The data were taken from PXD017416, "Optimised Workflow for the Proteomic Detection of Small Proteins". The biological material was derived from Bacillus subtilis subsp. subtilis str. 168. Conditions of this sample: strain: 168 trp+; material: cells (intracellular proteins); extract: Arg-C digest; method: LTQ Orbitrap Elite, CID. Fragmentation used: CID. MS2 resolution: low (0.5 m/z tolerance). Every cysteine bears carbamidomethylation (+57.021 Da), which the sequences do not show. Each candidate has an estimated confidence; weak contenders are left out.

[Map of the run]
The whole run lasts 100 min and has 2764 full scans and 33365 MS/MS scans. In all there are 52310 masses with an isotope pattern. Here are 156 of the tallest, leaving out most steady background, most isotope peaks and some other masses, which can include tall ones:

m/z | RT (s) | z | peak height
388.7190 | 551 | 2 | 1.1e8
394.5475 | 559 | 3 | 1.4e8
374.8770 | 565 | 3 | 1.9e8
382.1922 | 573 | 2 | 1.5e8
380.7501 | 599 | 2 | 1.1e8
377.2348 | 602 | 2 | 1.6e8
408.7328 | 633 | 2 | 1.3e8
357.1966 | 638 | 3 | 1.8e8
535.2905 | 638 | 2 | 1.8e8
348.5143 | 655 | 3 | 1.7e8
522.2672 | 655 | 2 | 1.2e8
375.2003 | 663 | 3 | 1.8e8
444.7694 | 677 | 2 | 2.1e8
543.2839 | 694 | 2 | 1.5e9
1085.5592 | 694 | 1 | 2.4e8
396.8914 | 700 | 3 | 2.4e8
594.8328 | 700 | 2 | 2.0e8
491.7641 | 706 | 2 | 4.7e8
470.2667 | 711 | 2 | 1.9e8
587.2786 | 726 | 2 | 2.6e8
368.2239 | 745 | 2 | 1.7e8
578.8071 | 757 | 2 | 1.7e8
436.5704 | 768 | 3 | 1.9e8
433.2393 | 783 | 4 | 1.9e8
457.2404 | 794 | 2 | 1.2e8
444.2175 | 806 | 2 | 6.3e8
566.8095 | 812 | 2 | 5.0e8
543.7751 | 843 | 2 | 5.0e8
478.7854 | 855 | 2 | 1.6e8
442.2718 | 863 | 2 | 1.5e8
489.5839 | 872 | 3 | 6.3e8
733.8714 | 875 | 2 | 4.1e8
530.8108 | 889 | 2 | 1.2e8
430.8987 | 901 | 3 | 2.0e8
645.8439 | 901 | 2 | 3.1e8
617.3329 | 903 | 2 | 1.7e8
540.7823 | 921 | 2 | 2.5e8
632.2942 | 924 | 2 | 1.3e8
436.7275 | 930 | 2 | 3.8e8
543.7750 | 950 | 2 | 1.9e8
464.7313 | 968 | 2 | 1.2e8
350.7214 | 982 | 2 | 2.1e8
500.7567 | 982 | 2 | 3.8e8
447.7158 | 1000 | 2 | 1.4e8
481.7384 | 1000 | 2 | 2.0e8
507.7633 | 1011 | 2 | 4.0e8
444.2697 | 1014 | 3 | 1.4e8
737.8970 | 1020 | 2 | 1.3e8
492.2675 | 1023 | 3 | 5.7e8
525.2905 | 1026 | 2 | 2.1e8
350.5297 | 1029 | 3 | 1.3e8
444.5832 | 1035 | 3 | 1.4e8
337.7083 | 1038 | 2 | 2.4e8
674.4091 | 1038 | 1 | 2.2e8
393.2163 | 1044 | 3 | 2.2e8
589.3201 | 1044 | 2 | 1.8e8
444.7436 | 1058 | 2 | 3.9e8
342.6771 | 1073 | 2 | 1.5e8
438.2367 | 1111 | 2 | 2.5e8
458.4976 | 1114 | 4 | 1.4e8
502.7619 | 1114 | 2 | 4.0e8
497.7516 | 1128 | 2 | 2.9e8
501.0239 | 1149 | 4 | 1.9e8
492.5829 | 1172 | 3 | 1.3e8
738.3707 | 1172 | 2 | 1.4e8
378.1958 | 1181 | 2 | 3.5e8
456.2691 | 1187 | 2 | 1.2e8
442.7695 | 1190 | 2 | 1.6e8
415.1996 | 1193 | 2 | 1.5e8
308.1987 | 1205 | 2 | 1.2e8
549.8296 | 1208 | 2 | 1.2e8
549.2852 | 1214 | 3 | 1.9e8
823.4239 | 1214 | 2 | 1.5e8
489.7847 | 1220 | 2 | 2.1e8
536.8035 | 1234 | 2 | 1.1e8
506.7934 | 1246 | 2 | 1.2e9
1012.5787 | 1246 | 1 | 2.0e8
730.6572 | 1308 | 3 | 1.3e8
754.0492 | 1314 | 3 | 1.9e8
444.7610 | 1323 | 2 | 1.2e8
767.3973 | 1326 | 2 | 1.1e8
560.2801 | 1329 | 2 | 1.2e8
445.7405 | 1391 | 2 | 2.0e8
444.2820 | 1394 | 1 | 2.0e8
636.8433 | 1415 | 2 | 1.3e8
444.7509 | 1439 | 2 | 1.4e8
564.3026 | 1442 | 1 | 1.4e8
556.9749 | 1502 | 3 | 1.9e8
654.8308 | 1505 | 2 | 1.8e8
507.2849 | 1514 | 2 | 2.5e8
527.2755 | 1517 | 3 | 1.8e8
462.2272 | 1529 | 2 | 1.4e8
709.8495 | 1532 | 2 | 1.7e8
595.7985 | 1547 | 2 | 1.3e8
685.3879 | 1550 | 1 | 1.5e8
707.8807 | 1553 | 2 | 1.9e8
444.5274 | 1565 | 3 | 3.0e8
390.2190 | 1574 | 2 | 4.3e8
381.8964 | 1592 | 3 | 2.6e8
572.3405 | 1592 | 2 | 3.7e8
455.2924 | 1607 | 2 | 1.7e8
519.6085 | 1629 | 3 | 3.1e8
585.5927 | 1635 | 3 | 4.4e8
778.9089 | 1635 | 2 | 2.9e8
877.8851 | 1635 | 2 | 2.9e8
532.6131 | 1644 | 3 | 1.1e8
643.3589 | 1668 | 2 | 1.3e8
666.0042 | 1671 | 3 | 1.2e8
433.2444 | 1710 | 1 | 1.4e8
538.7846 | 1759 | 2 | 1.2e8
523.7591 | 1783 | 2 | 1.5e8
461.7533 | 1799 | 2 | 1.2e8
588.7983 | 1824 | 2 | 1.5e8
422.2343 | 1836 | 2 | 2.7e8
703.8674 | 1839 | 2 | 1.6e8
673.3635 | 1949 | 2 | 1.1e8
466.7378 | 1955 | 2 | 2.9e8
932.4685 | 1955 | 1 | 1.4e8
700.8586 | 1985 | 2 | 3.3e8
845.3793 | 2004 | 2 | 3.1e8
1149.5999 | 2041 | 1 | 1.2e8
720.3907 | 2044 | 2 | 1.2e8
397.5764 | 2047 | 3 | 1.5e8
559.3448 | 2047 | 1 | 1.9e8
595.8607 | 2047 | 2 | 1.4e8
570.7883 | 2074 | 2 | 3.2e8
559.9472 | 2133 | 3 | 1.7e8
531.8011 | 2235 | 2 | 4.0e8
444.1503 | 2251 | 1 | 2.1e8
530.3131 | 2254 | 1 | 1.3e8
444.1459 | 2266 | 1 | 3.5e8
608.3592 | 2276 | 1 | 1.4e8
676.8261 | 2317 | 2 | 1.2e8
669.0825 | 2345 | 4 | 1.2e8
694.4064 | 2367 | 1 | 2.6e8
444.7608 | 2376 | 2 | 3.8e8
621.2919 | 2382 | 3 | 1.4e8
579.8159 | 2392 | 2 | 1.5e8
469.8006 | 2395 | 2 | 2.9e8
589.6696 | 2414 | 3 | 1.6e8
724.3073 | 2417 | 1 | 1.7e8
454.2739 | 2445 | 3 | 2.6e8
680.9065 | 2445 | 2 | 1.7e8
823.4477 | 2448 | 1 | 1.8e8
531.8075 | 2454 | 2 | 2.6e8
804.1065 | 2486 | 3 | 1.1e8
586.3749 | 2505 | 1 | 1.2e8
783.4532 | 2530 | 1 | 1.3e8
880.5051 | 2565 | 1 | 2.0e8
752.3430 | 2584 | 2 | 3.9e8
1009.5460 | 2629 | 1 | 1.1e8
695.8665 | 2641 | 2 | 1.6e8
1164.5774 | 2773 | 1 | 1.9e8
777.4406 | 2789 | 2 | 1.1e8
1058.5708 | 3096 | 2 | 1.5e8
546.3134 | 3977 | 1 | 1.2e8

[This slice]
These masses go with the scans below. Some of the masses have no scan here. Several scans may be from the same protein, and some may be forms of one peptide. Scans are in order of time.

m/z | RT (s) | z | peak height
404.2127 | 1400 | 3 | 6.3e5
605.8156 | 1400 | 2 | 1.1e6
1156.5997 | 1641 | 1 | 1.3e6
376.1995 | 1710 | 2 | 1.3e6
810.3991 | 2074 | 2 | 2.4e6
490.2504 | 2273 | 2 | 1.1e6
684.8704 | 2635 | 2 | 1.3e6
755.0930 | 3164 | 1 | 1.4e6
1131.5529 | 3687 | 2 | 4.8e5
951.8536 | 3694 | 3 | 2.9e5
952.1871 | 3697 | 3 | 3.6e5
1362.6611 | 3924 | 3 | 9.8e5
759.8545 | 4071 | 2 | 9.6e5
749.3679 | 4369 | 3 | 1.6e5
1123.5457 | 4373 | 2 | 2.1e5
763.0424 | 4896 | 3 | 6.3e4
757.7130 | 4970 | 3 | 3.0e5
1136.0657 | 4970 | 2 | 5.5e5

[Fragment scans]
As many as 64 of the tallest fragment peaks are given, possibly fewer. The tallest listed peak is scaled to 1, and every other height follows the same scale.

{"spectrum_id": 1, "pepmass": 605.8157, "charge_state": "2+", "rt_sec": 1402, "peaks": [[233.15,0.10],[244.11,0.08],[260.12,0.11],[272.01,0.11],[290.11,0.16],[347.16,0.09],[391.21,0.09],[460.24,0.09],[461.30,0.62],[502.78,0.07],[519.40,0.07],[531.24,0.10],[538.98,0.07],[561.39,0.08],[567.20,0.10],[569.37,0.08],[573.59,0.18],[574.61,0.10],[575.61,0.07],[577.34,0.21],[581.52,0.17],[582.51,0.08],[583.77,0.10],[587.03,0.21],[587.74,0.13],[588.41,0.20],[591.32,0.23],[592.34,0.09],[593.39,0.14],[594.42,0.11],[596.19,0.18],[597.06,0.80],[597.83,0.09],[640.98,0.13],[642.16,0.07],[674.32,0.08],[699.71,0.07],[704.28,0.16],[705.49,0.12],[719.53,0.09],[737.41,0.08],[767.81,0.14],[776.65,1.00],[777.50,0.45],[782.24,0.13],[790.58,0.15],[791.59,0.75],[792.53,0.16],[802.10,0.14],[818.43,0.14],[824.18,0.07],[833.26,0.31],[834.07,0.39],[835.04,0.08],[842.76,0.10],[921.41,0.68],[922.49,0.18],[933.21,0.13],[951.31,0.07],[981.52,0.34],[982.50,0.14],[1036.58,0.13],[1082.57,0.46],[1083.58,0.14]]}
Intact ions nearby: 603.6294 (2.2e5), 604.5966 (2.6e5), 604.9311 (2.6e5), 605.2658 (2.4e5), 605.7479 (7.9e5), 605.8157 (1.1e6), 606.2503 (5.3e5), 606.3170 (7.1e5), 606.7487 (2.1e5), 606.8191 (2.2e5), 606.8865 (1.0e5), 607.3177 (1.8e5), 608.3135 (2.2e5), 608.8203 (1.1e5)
Best match: KTYNLMIGDR
Estimated confidence: firm
From: Cell shape-determining protein MreB (mreB, Q01465)
Fragment ions: {"290.11": "y2", "347.16": "y3", "460.24": "y4", "591.32": "y5", "704.28": "y6", "818.43": "y7", "981.52": "y8", "1082.57": "y9", "921.41": "b8", "461.30": "b8 2+", "1036.58": "b9", "597.06": "prec-H2O 2+", "592.34": "y5 13C", "922.49": "b8 13C", "982.50": "y8 13C", "1083.58": "y9 13C"}

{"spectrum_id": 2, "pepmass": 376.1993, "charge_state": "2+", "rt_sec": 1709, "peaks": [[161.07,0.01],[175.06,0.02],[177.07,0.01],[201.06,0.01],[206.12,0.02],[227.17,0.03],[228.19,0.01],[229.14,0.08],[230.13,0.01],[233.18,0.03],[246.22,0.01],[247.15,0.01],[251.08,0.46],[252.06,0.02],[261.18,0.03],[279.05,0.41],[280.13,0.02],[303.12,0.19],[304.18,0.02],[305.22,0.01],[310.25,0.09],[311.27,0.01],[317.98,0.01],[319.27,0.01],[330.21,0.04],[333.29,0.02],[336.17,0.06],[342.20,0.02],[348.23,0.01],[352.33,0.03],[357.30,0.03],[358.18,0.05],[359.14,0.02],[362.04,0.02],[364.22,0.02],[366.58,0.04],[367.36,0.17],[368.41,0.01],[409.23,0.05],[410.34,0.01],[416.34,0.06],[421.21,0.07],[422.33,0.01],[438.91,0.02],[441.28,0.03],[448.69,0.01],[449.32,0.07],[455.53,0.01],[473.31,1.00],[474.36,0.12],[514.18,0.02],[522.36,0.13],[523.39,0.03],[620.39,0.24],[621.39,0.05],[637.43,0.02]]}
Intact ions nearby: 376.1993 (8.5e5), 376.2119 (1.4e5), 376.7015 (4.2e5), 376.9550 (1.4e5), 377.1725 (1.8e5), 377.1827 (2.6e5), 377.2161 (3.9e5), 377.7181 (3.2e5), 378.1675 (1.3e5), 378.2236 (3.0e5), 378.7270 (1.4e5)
Best match: MFGIGAR
Estimated confidence: firm
From: Cell shape-determining protein MreB (mreB, Q01465)
Fragment ions: {"175.06": "y1", "303.12": "y3", "416.34": "y4", "473.31": "y5", "620.39": "y6", "279.05": "b2", "336.17": "b3", "449.32": "b4", "229.14": "y2-NH3", "261.18": "b2-H2O", "251.08": "a2", "367.36": "prec-H2O 2+", "474.36": "y5 13C", "621.39": "y6 13C"}

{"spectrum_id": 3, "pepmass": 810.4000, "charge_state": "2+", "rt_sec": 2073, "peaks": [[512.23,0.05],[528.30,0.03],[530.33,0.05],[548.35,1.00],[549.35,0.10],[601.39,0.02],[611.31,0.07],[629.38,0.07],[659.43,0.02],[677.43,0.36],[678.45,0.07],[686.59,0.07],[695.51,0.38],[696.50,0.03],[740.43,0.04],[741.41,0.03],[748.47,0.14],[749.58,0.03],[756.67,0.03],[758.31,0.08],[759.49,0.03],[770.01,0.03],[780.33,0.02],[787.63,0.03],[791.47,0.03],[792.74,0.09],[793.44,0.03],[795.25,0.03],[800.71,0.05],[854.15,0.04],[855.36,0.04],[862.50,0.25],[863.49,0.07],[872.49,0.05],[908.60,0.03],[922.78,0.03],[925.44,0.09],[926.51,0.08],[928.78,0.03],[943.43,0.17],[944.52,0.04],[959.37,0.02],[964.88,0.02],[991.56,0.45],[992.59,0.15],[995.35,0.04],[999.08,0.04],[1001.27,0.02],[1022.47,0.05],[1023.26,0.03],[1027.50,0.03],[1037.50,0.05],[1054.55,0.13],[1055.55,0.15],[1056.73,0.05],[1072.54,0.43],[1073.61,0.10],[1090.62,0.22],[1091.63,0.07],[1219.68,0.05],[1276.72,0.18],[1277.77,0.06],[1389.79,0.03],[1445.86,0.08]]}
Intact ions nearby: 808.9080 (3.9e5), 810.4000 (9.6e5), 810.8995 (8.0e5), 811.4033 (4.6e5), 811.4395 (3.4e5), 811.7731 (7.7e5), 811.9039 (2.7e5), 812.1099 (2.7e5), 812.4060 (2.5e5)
Best match: TEIGEVENAEPYIR
Estimated confidence: firm
From: Citrate synthase 2 (citZ, P39120)
Fragment ions: {"548.35": "y4", "677.43": "y5", "748.47": "y6", "862.50": "y7", "991.56": "y8", "1090.62": "y9", "1219.68": "y10", "1276.72": "y11", "1389.79": "y12", "695.51": "y12 2+", "629.38": "b6", "872.49": "b8", "943.43": "b9", "1072.54": "b10", "1445.86": "b13", "659.43": "y5-H2O", "512.23": "b5-H2O", "611.31": "b6-H2O", "740.43": "b7-H2O", "855.36": "b8-NH3", "925.44": "b9-H2O", "1054.55": "b10-H2O", "1055.55": "b10-NH3", "601.39": "a6", "549.35": "y4 13C", "678.45": "y5 13C", "749.58": "y6 13C", "863.49": "y7 13C", "944.52": "b9 13C", "992.59": "y8 13C", "1056.73": "b10-NH3 13C", "1091.63": "y9 13C", "1277.77": "y11 13C"}

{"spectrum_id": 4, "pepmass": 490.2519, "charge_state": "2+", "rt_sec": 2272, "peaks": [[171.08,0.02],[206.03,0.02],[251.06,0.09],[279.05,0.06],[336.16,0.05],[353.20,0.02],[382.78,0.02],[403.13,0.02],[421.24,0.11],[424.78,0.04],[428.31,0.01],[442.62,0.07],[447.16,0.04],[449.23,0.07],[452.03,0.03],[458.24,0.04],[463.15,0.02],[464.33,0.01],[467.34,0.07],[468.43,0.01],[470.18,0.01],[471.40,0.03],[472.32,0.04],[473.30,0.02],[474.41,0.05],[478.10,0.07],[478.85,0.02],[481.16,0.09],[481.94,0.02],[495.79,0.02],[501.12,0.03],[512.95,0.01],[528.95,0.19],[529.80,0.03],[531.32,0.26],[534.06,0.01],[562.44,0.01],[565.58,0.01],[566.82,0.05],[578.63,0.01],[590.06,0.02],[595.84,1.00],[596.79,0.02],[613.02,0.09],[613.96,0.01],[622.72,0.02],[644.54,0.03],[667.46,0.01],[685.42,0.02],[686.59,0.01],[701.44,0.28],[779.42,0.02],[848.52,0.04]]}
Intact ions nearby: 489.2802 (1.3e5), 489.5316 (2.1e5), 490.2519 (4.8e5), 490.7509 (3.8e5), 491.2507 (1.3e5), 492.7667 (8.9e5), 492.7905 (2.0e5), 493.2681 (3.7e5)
Compared with scan 2, this peptide measures about 228.11 Da heavier. The peaks in common include scan 2's b2, b3 and b4. Moved by the same mass: scan 2's y3 to 531.32 (y5 here), y4 to 644.54 (y6 here), y5 to 701.44 (y7 here).
Best match: MFGIGARDL
Estimated confidence: firm
From: Cell shape-determining protein MreB (mreB, Q01465)
Fragment ions: {"474.41": "y4", "531.32": "y5", "644.54": "y6", "701.44": "y7", "279.05": "b2", "336.16": "b3", "449.23": "b4", "251.06": "a2", "421.24": "a4", "481.16": "prec-H2O 2+"}

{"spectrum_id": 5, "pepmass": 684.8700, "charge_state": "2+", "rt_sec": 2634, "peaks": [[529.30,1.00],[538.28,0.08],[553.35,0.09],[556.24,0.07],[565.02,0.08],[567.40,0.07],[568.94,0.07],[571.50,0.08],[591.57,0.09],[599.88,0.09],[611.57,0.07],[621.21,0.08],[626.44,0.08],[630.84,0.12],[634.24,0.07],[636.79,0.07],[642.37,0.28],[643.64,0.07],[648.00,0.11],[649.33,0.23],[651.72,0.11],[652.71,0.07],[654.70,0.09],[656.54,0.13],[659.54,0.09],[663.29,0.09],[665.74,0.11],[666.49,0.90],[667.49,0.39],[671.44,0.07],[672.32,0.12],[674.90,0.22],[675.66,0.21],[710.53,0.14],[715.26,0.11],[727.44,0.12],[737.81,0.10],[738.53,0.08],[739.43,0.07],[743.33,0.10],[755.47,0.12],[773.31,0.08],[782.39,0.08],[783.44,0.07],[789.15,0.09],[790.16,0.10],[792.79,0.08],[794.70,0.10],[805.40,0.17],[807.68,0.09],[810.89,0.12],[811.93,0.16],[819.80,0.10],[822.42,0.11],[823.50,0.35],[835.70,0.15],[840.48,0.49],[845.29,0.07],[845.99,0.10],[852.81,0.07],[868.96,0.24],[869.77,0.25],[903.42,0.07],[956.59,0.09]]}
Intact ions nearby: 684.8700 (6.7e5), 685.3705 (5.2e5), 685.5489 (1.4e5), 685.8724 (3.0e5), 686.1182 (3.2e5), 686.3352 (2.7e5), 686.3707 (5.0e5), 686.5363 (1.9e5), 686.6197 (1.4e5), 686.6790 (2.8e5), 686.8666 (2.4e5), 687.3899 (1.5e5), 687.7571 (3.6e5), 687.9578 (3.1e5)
Best match: GIEISNLLPEQR
Estimated confidence: firm
From: Pyridoxal 5'-phosphate synthase subunit PdxS (pdxS, P37527)
Fragment ions: {"529.30": "y4", "642.37": "y5", "755.47": "y6", "956.59": "y8", "599.88": "y10 2+", "656.54": "y11 2+", "727.44": "b7", "840.48": "b8", "738.53": "y6-NH3", "823.50": "b8-NH3"}

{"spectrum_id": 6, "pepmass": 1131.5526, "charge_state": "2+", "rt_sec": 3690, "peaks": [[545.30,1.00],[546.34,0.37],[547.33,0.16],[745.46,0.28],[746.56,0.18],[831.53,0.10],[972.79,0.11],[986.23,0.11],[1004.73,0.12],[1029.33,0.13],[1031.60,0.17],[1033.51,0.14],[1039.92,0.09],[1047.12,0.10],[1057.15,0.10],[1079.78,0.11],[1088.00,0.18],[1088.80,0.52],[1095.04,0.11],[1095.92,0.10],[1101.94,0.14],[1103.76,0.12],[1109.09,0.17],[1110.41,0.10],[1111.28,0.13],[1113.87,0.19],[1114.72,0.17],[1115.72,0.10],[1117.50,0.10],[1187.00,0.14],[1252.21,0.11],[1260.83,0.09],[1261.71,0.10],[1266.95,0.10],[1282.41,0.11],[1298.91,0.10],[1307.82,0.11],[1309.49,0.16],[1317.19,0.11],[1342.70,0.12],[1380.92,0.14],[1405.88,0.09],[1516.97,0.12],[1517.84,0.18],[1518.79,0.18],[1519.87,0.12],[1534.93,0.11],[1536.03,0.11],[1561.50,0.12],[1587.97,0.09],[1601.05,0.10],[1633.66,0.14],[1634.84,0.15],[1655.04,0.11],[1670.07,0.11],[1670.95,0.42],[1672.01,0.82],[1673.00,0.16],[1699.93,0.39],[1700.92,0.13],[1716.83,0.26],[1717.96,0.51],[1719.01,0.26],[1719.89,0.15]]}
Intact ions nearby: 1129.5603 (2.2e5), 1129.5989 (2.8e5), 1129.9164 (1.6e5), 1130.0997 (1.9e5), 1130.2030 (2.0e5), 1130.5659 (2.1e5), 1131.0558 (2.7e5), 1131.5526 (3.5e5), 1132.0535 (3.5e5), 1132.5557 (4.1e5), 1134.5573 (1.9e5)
Best match: MADPTIVEEVM(ox)N(deam)AVSIPVMAK
Estimated confidence: tentative
From: Pyridoxal 5'-phosphate synthase subunit PdxS (pdxS, P37527), if the peptide is right
Fragment ions: {"545.30": "y5", "745.46": "y7", "1405.88": "y13", "1534.93": "y14", "1517.84": "b14", "1717.96": "b16", "1699.93": "b16-H2O", "546.34": "y5 13C", "1518.79": "b14 13C", "1536.03": "y14 13C", "1700.92": "b16-H2O 13C", "1719.01": "b16 13C"}

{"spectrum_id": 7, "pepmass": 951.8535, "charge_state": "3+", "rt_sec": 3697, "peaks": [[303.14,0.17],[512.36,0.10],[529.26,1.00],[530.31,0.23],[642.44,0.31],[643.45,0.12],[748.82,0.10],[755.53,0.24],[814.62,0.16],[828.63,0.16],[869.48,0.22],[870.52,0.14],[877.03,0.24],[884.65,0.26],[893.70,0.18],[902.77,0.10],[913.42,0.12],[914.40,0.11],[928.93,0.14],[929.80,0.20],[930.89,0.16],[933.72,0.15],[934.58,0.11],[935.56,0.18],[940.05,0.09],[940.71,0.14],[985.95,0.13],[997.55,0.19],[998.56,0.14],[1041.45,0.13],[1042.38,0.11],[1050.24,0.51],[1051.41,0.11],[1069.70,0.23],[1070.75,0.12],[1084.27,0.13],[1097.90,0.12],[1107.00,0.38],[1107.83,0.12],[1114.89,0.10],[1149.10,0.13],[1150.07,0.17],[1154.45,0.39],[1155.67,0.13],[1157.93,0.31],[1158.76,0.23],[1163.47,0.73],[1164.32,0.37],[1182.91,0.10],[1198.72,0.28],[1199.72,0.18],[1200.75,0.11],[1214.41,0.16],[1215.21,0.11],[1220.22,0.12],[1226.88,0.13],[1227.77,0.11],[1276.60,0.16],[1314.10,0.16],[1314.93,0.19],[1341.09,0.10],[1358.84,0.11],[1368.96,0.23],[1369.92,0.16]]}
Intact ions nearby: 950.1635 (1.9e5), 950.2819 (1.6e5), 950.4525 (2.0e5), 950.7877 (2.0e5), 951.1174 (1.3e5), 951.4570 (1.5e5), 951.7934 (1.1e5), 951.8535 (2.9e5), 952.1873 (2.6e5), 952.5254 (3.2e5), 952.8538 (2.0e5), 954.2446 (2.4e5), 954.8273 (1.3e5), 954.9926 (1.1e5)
Best match: LIAELSKELGTAMKGIEISNLLPEQR
Estimated confidence: firm
From: Pyridoxal 5'-phosphate synthase subunit PdxS (pdxS, P37527)
Fragment ions: {"303.14": "y2", "529.26": "y4", "642.44": "y5", "869.48": "y7", "1069.70": "y9", "1198.72": "y10", "1368.96": "y12", "814.62": "y14 2+", "928.93": "y17 2+", "985.95": "y18 2+", "1157.93": "y21 2+", "1214.41": "y22 2+", "884.65": "b8", "997.55": "b9", "1226.88": "b12", "828.63": "b16 2+", "1107.00": "b21 2+", "1163.47": "b22 2+", "1276.60": "b24 2+", "940.71": "b18-H2O 2+", "1097.90": "b21-H2O 2+", "1154.45": "b22-H2O 2+", "512.36": "y4-NH3 or a5", "755.53": "y6 or b7", "1050.24": "y19 2+ or b20 2+", "530.31": "y4 13C", "643.45": "y5 13C", "870.52": "y7 13C", "998.56": "b9 13C", "1070.75": "y9 13C", "1199.72": "y10 13C", "1227.77": "b12 13C", "1369.92": "y12 13C"}

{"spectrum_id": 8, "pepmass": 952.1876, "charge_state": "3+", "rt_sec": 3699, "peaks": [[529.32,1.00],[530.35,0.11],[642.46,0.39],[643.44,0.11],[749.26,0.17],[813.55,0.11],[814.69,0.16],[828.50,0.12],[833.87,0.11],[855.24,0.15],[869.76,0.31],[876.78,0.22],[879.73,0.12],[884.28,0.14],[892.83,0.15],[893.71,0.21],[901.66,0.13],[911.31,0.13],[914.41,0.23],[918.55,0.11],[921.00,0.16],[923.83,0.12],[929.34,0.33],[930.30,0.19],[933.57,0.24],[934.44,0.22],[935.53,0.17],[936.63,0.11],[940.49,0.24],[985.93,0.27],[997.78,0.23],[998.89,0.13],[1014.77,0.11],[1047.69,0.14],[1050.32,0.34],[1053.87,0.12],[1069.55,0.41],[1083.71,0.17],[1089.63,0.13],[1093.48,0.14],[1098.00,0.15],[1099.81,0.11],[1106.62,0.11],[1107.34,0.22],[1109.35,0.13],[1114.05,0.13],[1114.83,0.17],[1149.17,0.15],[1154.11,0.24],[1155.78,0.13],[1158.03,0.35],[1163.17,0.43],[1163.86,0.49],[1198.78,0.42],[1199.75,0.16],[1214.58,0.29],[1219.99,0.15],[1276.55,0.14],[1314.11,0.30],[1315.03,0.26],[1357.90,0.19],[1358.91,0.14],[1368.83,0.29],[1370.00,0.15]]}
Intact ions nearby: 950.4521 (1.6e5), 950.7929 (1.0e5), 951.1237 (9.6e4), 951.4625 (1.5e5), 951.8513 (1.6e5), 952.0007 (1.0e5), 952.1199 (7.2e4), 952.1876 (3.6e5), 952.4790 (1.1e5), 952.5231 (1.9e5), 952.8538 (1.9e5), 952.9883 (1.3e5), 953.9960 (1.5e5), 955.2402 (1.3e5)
Best match: LIAELSKELGTAMKGIEISNLLPEQR with an M+1 precursor
Estimated confidence: good
From: Pyridoxal 5'-phosphate synthase subunit PdxS (pdxS, P37527)
Fragment ions: {"529.32": "y4", "642.46": "y5", "869.76": "y7", "1069.55": "y9", "1198.78": "y10", "1368.83": "y12", "749.26": "y13 2+", "814.69": "y14 2+", "929.34": "y17 2+", "985.93": "y18 2+", "1158.03": "y21 2+", "1214.58": "y22 2+", "1155.78": "b11", "1357.90": "b13", "828.50": "b16 2+", "1106.62": "b21 2+", "1163.17": "b22 2+", "1276.55": "b24 2+", "1050.32": "y19 2+ or b20 2+", "530.35": "y4 13C", "643.44": "y5 13C", "1199.75": "y10 13C", "1358.91": "b13 13C", "1370.00": "y12 13C"}

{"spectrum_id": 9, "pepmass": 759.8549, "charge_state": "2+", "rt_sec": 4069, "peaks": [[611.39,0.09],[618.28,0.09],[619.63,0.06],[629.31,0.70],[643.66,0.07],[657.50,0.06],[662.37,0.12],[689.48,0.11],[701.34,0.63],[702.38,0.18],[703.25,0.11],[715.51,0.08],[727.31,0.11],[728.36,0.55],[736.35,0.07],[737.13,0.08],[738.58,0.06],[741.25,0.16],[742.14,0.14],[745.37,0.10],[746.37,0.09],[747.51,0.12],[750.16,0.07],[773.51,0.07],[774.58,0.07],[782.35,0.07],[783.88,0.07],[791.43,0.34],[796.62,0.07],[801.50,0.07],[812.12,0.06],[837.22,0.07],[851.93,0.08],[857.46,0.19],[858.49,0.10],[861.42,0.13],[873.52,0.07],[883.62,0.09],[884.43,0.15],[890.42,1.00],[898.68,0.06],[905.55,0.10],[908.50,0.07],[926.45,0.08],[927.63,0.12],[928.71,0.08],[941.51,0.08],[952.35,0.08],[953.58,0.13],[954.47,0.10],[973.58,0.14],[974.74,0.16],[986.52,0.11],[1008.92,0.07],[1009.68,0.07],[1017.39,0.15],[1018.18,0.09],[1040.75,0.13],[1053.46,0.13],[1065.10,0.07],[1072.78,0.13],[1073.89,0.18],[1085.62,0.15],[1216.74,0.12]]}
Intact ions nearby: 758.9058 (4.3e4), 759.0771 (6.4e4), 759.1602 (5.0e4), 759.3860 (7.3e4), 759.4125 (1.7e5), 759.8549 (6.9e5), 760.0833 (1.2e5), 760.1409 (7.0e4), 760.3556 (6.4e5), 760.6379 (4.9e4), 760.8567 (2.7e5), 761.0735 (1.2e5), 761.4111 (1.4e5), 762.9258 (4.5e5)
Best match: MADPTIVEEVMNAV
Estimated confidence: good
From: Pyridoxal 5'-phosphate synthase subunit PdxS (pdxS, P37527)
Fragment ions: {"662.37": "y6", "791.43": "y7", "890.42": "y8", "629.31": "b6", "728.36": "b7", "857.46": "b8", "986.52": "b9", "1085.62": "b10", "1216.74": "b11", "773.51": "y7-H2O", "873.52": "y8-NH3", "611.39": "b6-H2O", "858.49": "b8 13C"}

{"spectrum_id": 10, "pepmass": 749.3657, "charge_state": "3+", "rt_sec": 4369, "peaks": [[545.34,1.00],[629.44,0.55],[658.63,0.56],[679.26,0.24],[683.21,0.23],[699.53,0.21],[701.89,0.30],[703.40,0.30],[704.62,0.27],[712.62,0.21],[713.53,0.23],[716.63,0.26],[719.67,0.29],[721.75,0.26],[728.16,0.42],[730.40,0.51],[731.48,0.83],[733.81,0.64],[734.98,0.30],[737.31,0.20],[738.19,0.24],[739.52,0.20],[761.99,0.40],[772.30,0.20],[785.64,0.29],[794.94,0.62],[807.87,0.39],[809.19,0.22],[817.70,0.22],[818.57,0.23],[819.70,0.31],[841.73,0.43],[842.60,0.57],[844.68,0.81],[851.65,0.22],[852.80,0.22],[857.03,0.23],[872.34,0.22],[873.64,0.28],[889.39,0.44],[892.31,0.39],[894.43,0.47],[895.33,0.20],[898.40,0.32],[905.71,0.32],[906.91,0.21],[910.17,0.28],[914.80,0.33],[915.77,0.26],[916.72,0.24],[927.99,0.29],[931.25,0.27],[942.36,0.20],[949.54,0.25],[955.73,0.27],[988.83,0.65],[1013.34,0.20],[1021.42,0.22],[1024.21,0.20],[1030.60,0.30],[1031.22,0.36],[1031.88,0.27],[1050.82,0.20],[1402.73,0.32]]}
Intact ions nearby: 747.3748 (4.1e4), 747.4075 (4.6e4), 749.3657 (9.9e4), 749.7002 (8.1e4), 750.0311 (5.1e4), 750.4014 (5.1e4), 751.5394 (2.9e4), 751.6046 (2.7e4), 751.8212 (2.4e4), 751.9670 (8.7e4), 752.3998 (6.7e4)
Best match: MADPTIVEEVMN(deam)AVSIPVMAK
Estimated confidence: good
From: Pyridoxal 5'-phosphate synthase subunit PdxS (pdxS, P37527)
Fragment ions: {"545.34": "y5", "658.63": "y6", "844.68": "y8", "1030.60": "y10", "629.44": "b6", "1402.73": "b13", "701.89": "b13 2+", "794.94": "b15 2+", "851.65": "b16 2+", "949.54": "b18 2+", "1050.82": "b20 2+", "842.60": "b16-H2O 2+"}

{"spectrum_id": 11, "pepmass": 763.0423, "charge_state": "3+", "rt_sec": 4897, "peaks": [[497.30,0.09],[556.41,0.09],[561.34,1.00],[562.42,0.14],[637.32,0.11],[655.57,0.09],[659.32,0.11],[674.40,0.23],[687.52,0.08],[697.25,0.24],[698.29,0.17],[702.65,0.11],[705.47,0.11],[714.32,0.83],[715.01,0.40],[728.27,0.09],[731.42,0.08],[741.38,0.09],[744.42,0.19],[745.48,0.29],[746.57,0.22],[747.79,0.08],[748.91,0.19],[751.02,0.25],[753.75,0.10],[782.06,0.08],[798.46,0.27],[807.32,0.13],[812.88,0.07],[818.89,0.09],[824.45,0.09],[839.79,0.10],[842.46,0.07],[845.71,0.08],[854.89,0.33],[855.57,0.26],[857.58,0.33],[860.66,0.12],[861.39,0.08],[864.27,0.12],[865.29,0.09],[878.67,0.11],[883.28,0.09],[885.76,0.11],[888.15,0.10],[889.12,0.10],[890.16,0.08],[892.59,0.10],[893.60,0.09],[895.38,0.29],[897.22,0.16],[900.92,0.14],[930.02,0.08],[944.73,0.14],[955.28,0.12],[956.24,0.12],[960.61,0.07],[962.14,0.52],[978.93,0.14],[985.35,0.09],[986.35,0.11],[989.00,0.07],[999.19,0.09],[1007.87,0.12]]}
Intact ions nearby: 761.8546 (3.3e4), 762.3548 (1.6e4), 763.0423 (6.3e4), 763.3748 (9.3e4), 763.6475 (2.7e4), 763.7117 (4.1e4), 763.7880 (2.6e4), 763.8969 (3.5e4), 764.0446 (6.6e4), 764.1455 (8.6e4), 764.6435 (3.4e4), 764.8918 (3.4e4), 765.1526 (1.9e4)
Best match: (+26)-MADPTIVEEVMNAVSIPVM(ox)AK
Estimated confidence: speculative
From: Pyridoxal 5'-phosphate synthase subunit PdxS (pdxS, P37527), if the peptide is right
Fragment ions: {"561.34": "y5", "674.40": "y6", "860.66": "y8", "883.28": "b8", "556.41": "b10 2+", "714.32": "b13 2+", "962.14": "b18 2+", "842.46": "y8-H2O", "637.32": "b6-H2O", "854.89": "b16-H2O 2+", "562.42": "y5 13C"}

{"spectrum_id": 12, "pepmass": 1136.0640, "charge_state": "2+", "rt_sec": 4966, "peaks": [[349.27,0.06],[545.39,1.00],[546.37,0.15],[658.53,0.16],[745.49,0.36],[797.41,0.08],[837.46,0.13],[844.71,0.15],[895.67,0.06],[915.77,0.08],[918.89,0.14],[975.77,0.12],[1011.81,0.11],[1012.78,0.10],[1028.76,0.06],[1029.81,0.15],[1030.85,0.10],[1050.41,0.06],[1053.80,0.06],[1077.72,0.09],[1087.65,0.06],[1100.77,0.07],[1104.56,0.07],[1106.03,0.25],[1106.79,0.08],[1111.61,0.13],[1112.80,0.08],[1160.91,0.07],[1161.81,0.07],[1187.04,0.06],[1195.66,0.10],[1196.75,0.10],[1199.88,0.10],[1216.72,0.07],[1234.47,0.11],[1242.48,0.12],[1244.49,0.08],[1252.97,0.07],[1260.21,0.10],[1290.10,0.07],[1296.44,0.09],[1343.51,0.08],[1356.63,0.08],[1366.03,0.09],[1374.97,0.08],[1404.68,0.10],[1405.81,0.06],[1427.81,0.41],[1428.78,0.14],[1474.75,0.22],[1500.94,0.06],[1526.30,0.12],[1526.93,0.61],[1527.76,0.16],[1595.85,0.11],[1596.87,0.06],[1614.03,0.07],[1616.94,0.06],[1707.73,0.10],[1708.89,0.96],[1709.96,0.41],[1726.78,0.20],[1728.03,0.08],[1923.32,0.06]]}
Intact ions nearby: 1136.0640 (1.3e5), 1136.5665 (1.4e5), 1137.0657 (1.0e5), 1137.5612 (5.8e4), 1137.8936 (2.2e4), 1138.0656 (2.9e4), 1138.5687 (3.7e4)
Relative to scan 10, the neutral mass is about 25.04 Da heavier. Recurring here: scan 10's y5, y6 and y8. Shifted by that mass: that scan's b13 to 1427.81.
Best match: (+26)-MADPTIVEEVMNAVSIPVMAK
Estimated confidence: good
From: Pyridoxal 5'-phosphate synthase subunit PdxS (pdxS, P37527)
Fragment ions: {"349.27": "y3", "545.39": "y5", "658.53": "y6", "745.49": "y7", "844.71": "y8", "915.77": "y9", "1029.81": "y10", "1160.91": "y11", "1616.94": "y15", "1111.61": "b10", "1242.48": "b11", "1356.63": "b12", "1427.81": "b13", "1526.93": "b14", "1614.03": "b15", "1726.78": "b16", "1011.81": "y10-H2O", "1500.94": "y14-NH3", "1595.85": "b15-H2O", "1708.89": "b16-H2O", "546.37": "y5 13C", "1030.85": "y10 13C", "1112.80": "b10 13C", "1428.78": "b13 13C", "1527.76": "b14 13C", "1709.96": "b16-H2O 13C"}

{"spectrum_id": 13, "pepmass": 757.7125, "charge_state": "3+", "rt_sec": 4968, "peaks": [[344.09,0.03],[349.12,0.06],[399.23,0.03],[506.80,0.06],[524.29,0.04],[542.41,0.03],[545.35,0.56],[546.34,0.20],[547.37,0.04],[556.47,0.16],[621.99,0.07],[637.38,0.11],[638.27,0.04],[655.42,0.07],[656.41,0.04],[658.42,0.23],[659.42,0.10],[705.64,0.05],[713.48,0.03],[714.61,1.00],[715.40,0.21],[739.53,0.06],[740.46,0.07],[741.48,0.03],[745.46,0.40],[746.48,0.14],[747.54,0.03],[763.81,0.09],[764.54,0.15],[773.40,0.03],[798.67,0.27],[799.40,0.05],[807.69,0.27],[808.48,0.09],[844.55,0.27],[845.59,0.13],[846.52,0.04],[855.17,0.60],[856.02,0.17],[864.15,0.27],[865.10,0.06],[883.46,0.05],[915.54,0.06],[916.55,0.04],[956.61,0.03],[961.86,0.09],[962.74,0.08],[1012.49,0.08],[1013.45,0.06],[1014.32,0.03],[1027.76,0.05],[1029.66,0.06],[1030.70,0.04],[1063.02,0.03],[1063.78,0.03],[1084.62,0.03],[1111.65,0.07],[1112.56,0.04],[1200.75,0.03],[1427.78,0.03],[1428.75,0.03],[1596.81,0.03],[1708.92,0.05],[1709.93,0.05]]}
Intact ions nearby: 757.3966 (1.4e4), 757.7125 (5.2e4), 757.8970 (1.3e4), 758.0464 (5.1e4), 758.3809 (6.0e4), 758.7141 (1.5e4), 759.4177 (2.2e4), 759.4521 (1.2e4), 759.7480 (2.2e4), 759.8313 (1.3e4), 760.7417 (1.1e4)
Same neutral mass as scan 12, at another charge and at about the same time. Shared peaks include scan 12's b13, y3, y5, y6, y7, y8, y9 and y10.
Best match: (+26)-MADPTIVEEVMNAVSIPVMAK
Estimated confidence: tentative
From: Pyridoxal 5'-phosphate synthase subunit PdxS (pdxS, P37527), if the peptide is right
Fragment ions: {"349.12": "y3", "545.35": "y5", "658.42": "y6", "745.46": "y7", "844.55": "y8", "915.54": "y9", "1029.66": "y10", "344.09": "b3", "542.41": "b5", "655.42": "b6", "883.46": "b8", "1012.49": "b9", "1111.65": "b10", "556.47": "b10 2+", "1427.78": "b13", "714.61": "b13 2+", "763.81": "b14 2+", "807.69": "b15 2+", "864.15": "b16 2+", "961.86": "b18 2+", "1027.76": "b19 2+", "1063.02": "b20 2+", "524.29": "b5-H2O", "637.38": "b6-H2O", "1596.81": "b15-NH3", "798.67": "b15-H2O 2+", "1708.92": "b16-H2O", "855.17": "b16-H2O 2+", "546.34": "y5 13C", "638.27": "b6-H2O 13C", "656.41": "b6 13C", "659.42": "y6 13C", "746.48": "y7 13C", "845.59": "y8 13C", "916.55": "y9 13C", "1013.45": "b9 13C", "1030.70": "y10 13C", "1112.56": "b10 13C", "1428.75": "b13 13C"}

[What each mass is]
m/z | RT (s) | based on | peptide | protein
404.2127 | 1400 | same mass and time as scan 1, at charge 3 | KTYNLMIGDR | mreB
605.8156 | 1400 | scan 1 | KTYNLMIGDR | mreB
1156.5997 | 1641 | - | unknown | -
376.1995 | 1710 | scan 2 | MFGIGAR | mreB
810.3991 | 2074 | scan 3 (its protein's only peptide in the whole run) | TEIGEVENAEPYIR | citZ (rests on one peptide)
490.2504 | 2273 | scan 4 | MFGIGARDL | mreB
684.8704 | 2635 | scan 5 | GIEISNLLPEQR | pdxS
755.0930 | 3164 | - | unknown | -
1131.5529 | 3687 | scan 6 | MADPTIVEEVM(ox)N(deam)AVSIPVMAK (uncertain) | pdxS, if the peptide is right
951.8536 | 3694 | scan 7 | LIAELSKELGTAMKGIEISNLLPEQR | pdxS
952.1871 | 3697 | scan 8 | LIAELSKELGTAMKGIEISNLLPEQR with an M+1 precursor | pdxS
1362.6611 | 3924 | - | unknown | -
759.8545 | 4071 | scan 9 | MADPTIVEEVMNAV | pdxS
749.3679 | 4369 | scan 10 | MADPTIVEEVMN(deam)AVSIPVMAK | pdxS
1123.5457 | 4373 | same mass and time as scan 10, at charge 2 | MADPTIVEEVMN(deam)AVSIPVMAK | pdxS
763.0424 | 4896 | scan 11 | (+26)-MADPTIVEEVMNAVSIPVM(ox)AK (only a guess) | pdxS, if the peptide is right
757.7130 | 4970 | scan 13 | (+26)-MADPTIVEEVMNAVSIPVMAK (uncertain) | pdxS, if the peptide is right
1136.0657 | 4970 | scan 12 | (+26)-MADPTIVEEVMNAVSIPVMAK | pdxS

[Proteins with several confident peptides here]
- Scans 1, 2 and 4: 3 peptides of Cell shape-determining protein MreB (mreB, Q01465). These scans cover residues 1-9 and 197-206 of its 337 residues.
- Scans 5, 7, 8, 9, 10 and 12: 4 peptides of Pyridoxal 5'-phosphate synthase subunit PdxS (pdxS, P37527). These scans cover residues 61-81 and 263-288 of its 294 residues. Scans 6, 11 and 13 may belong here too.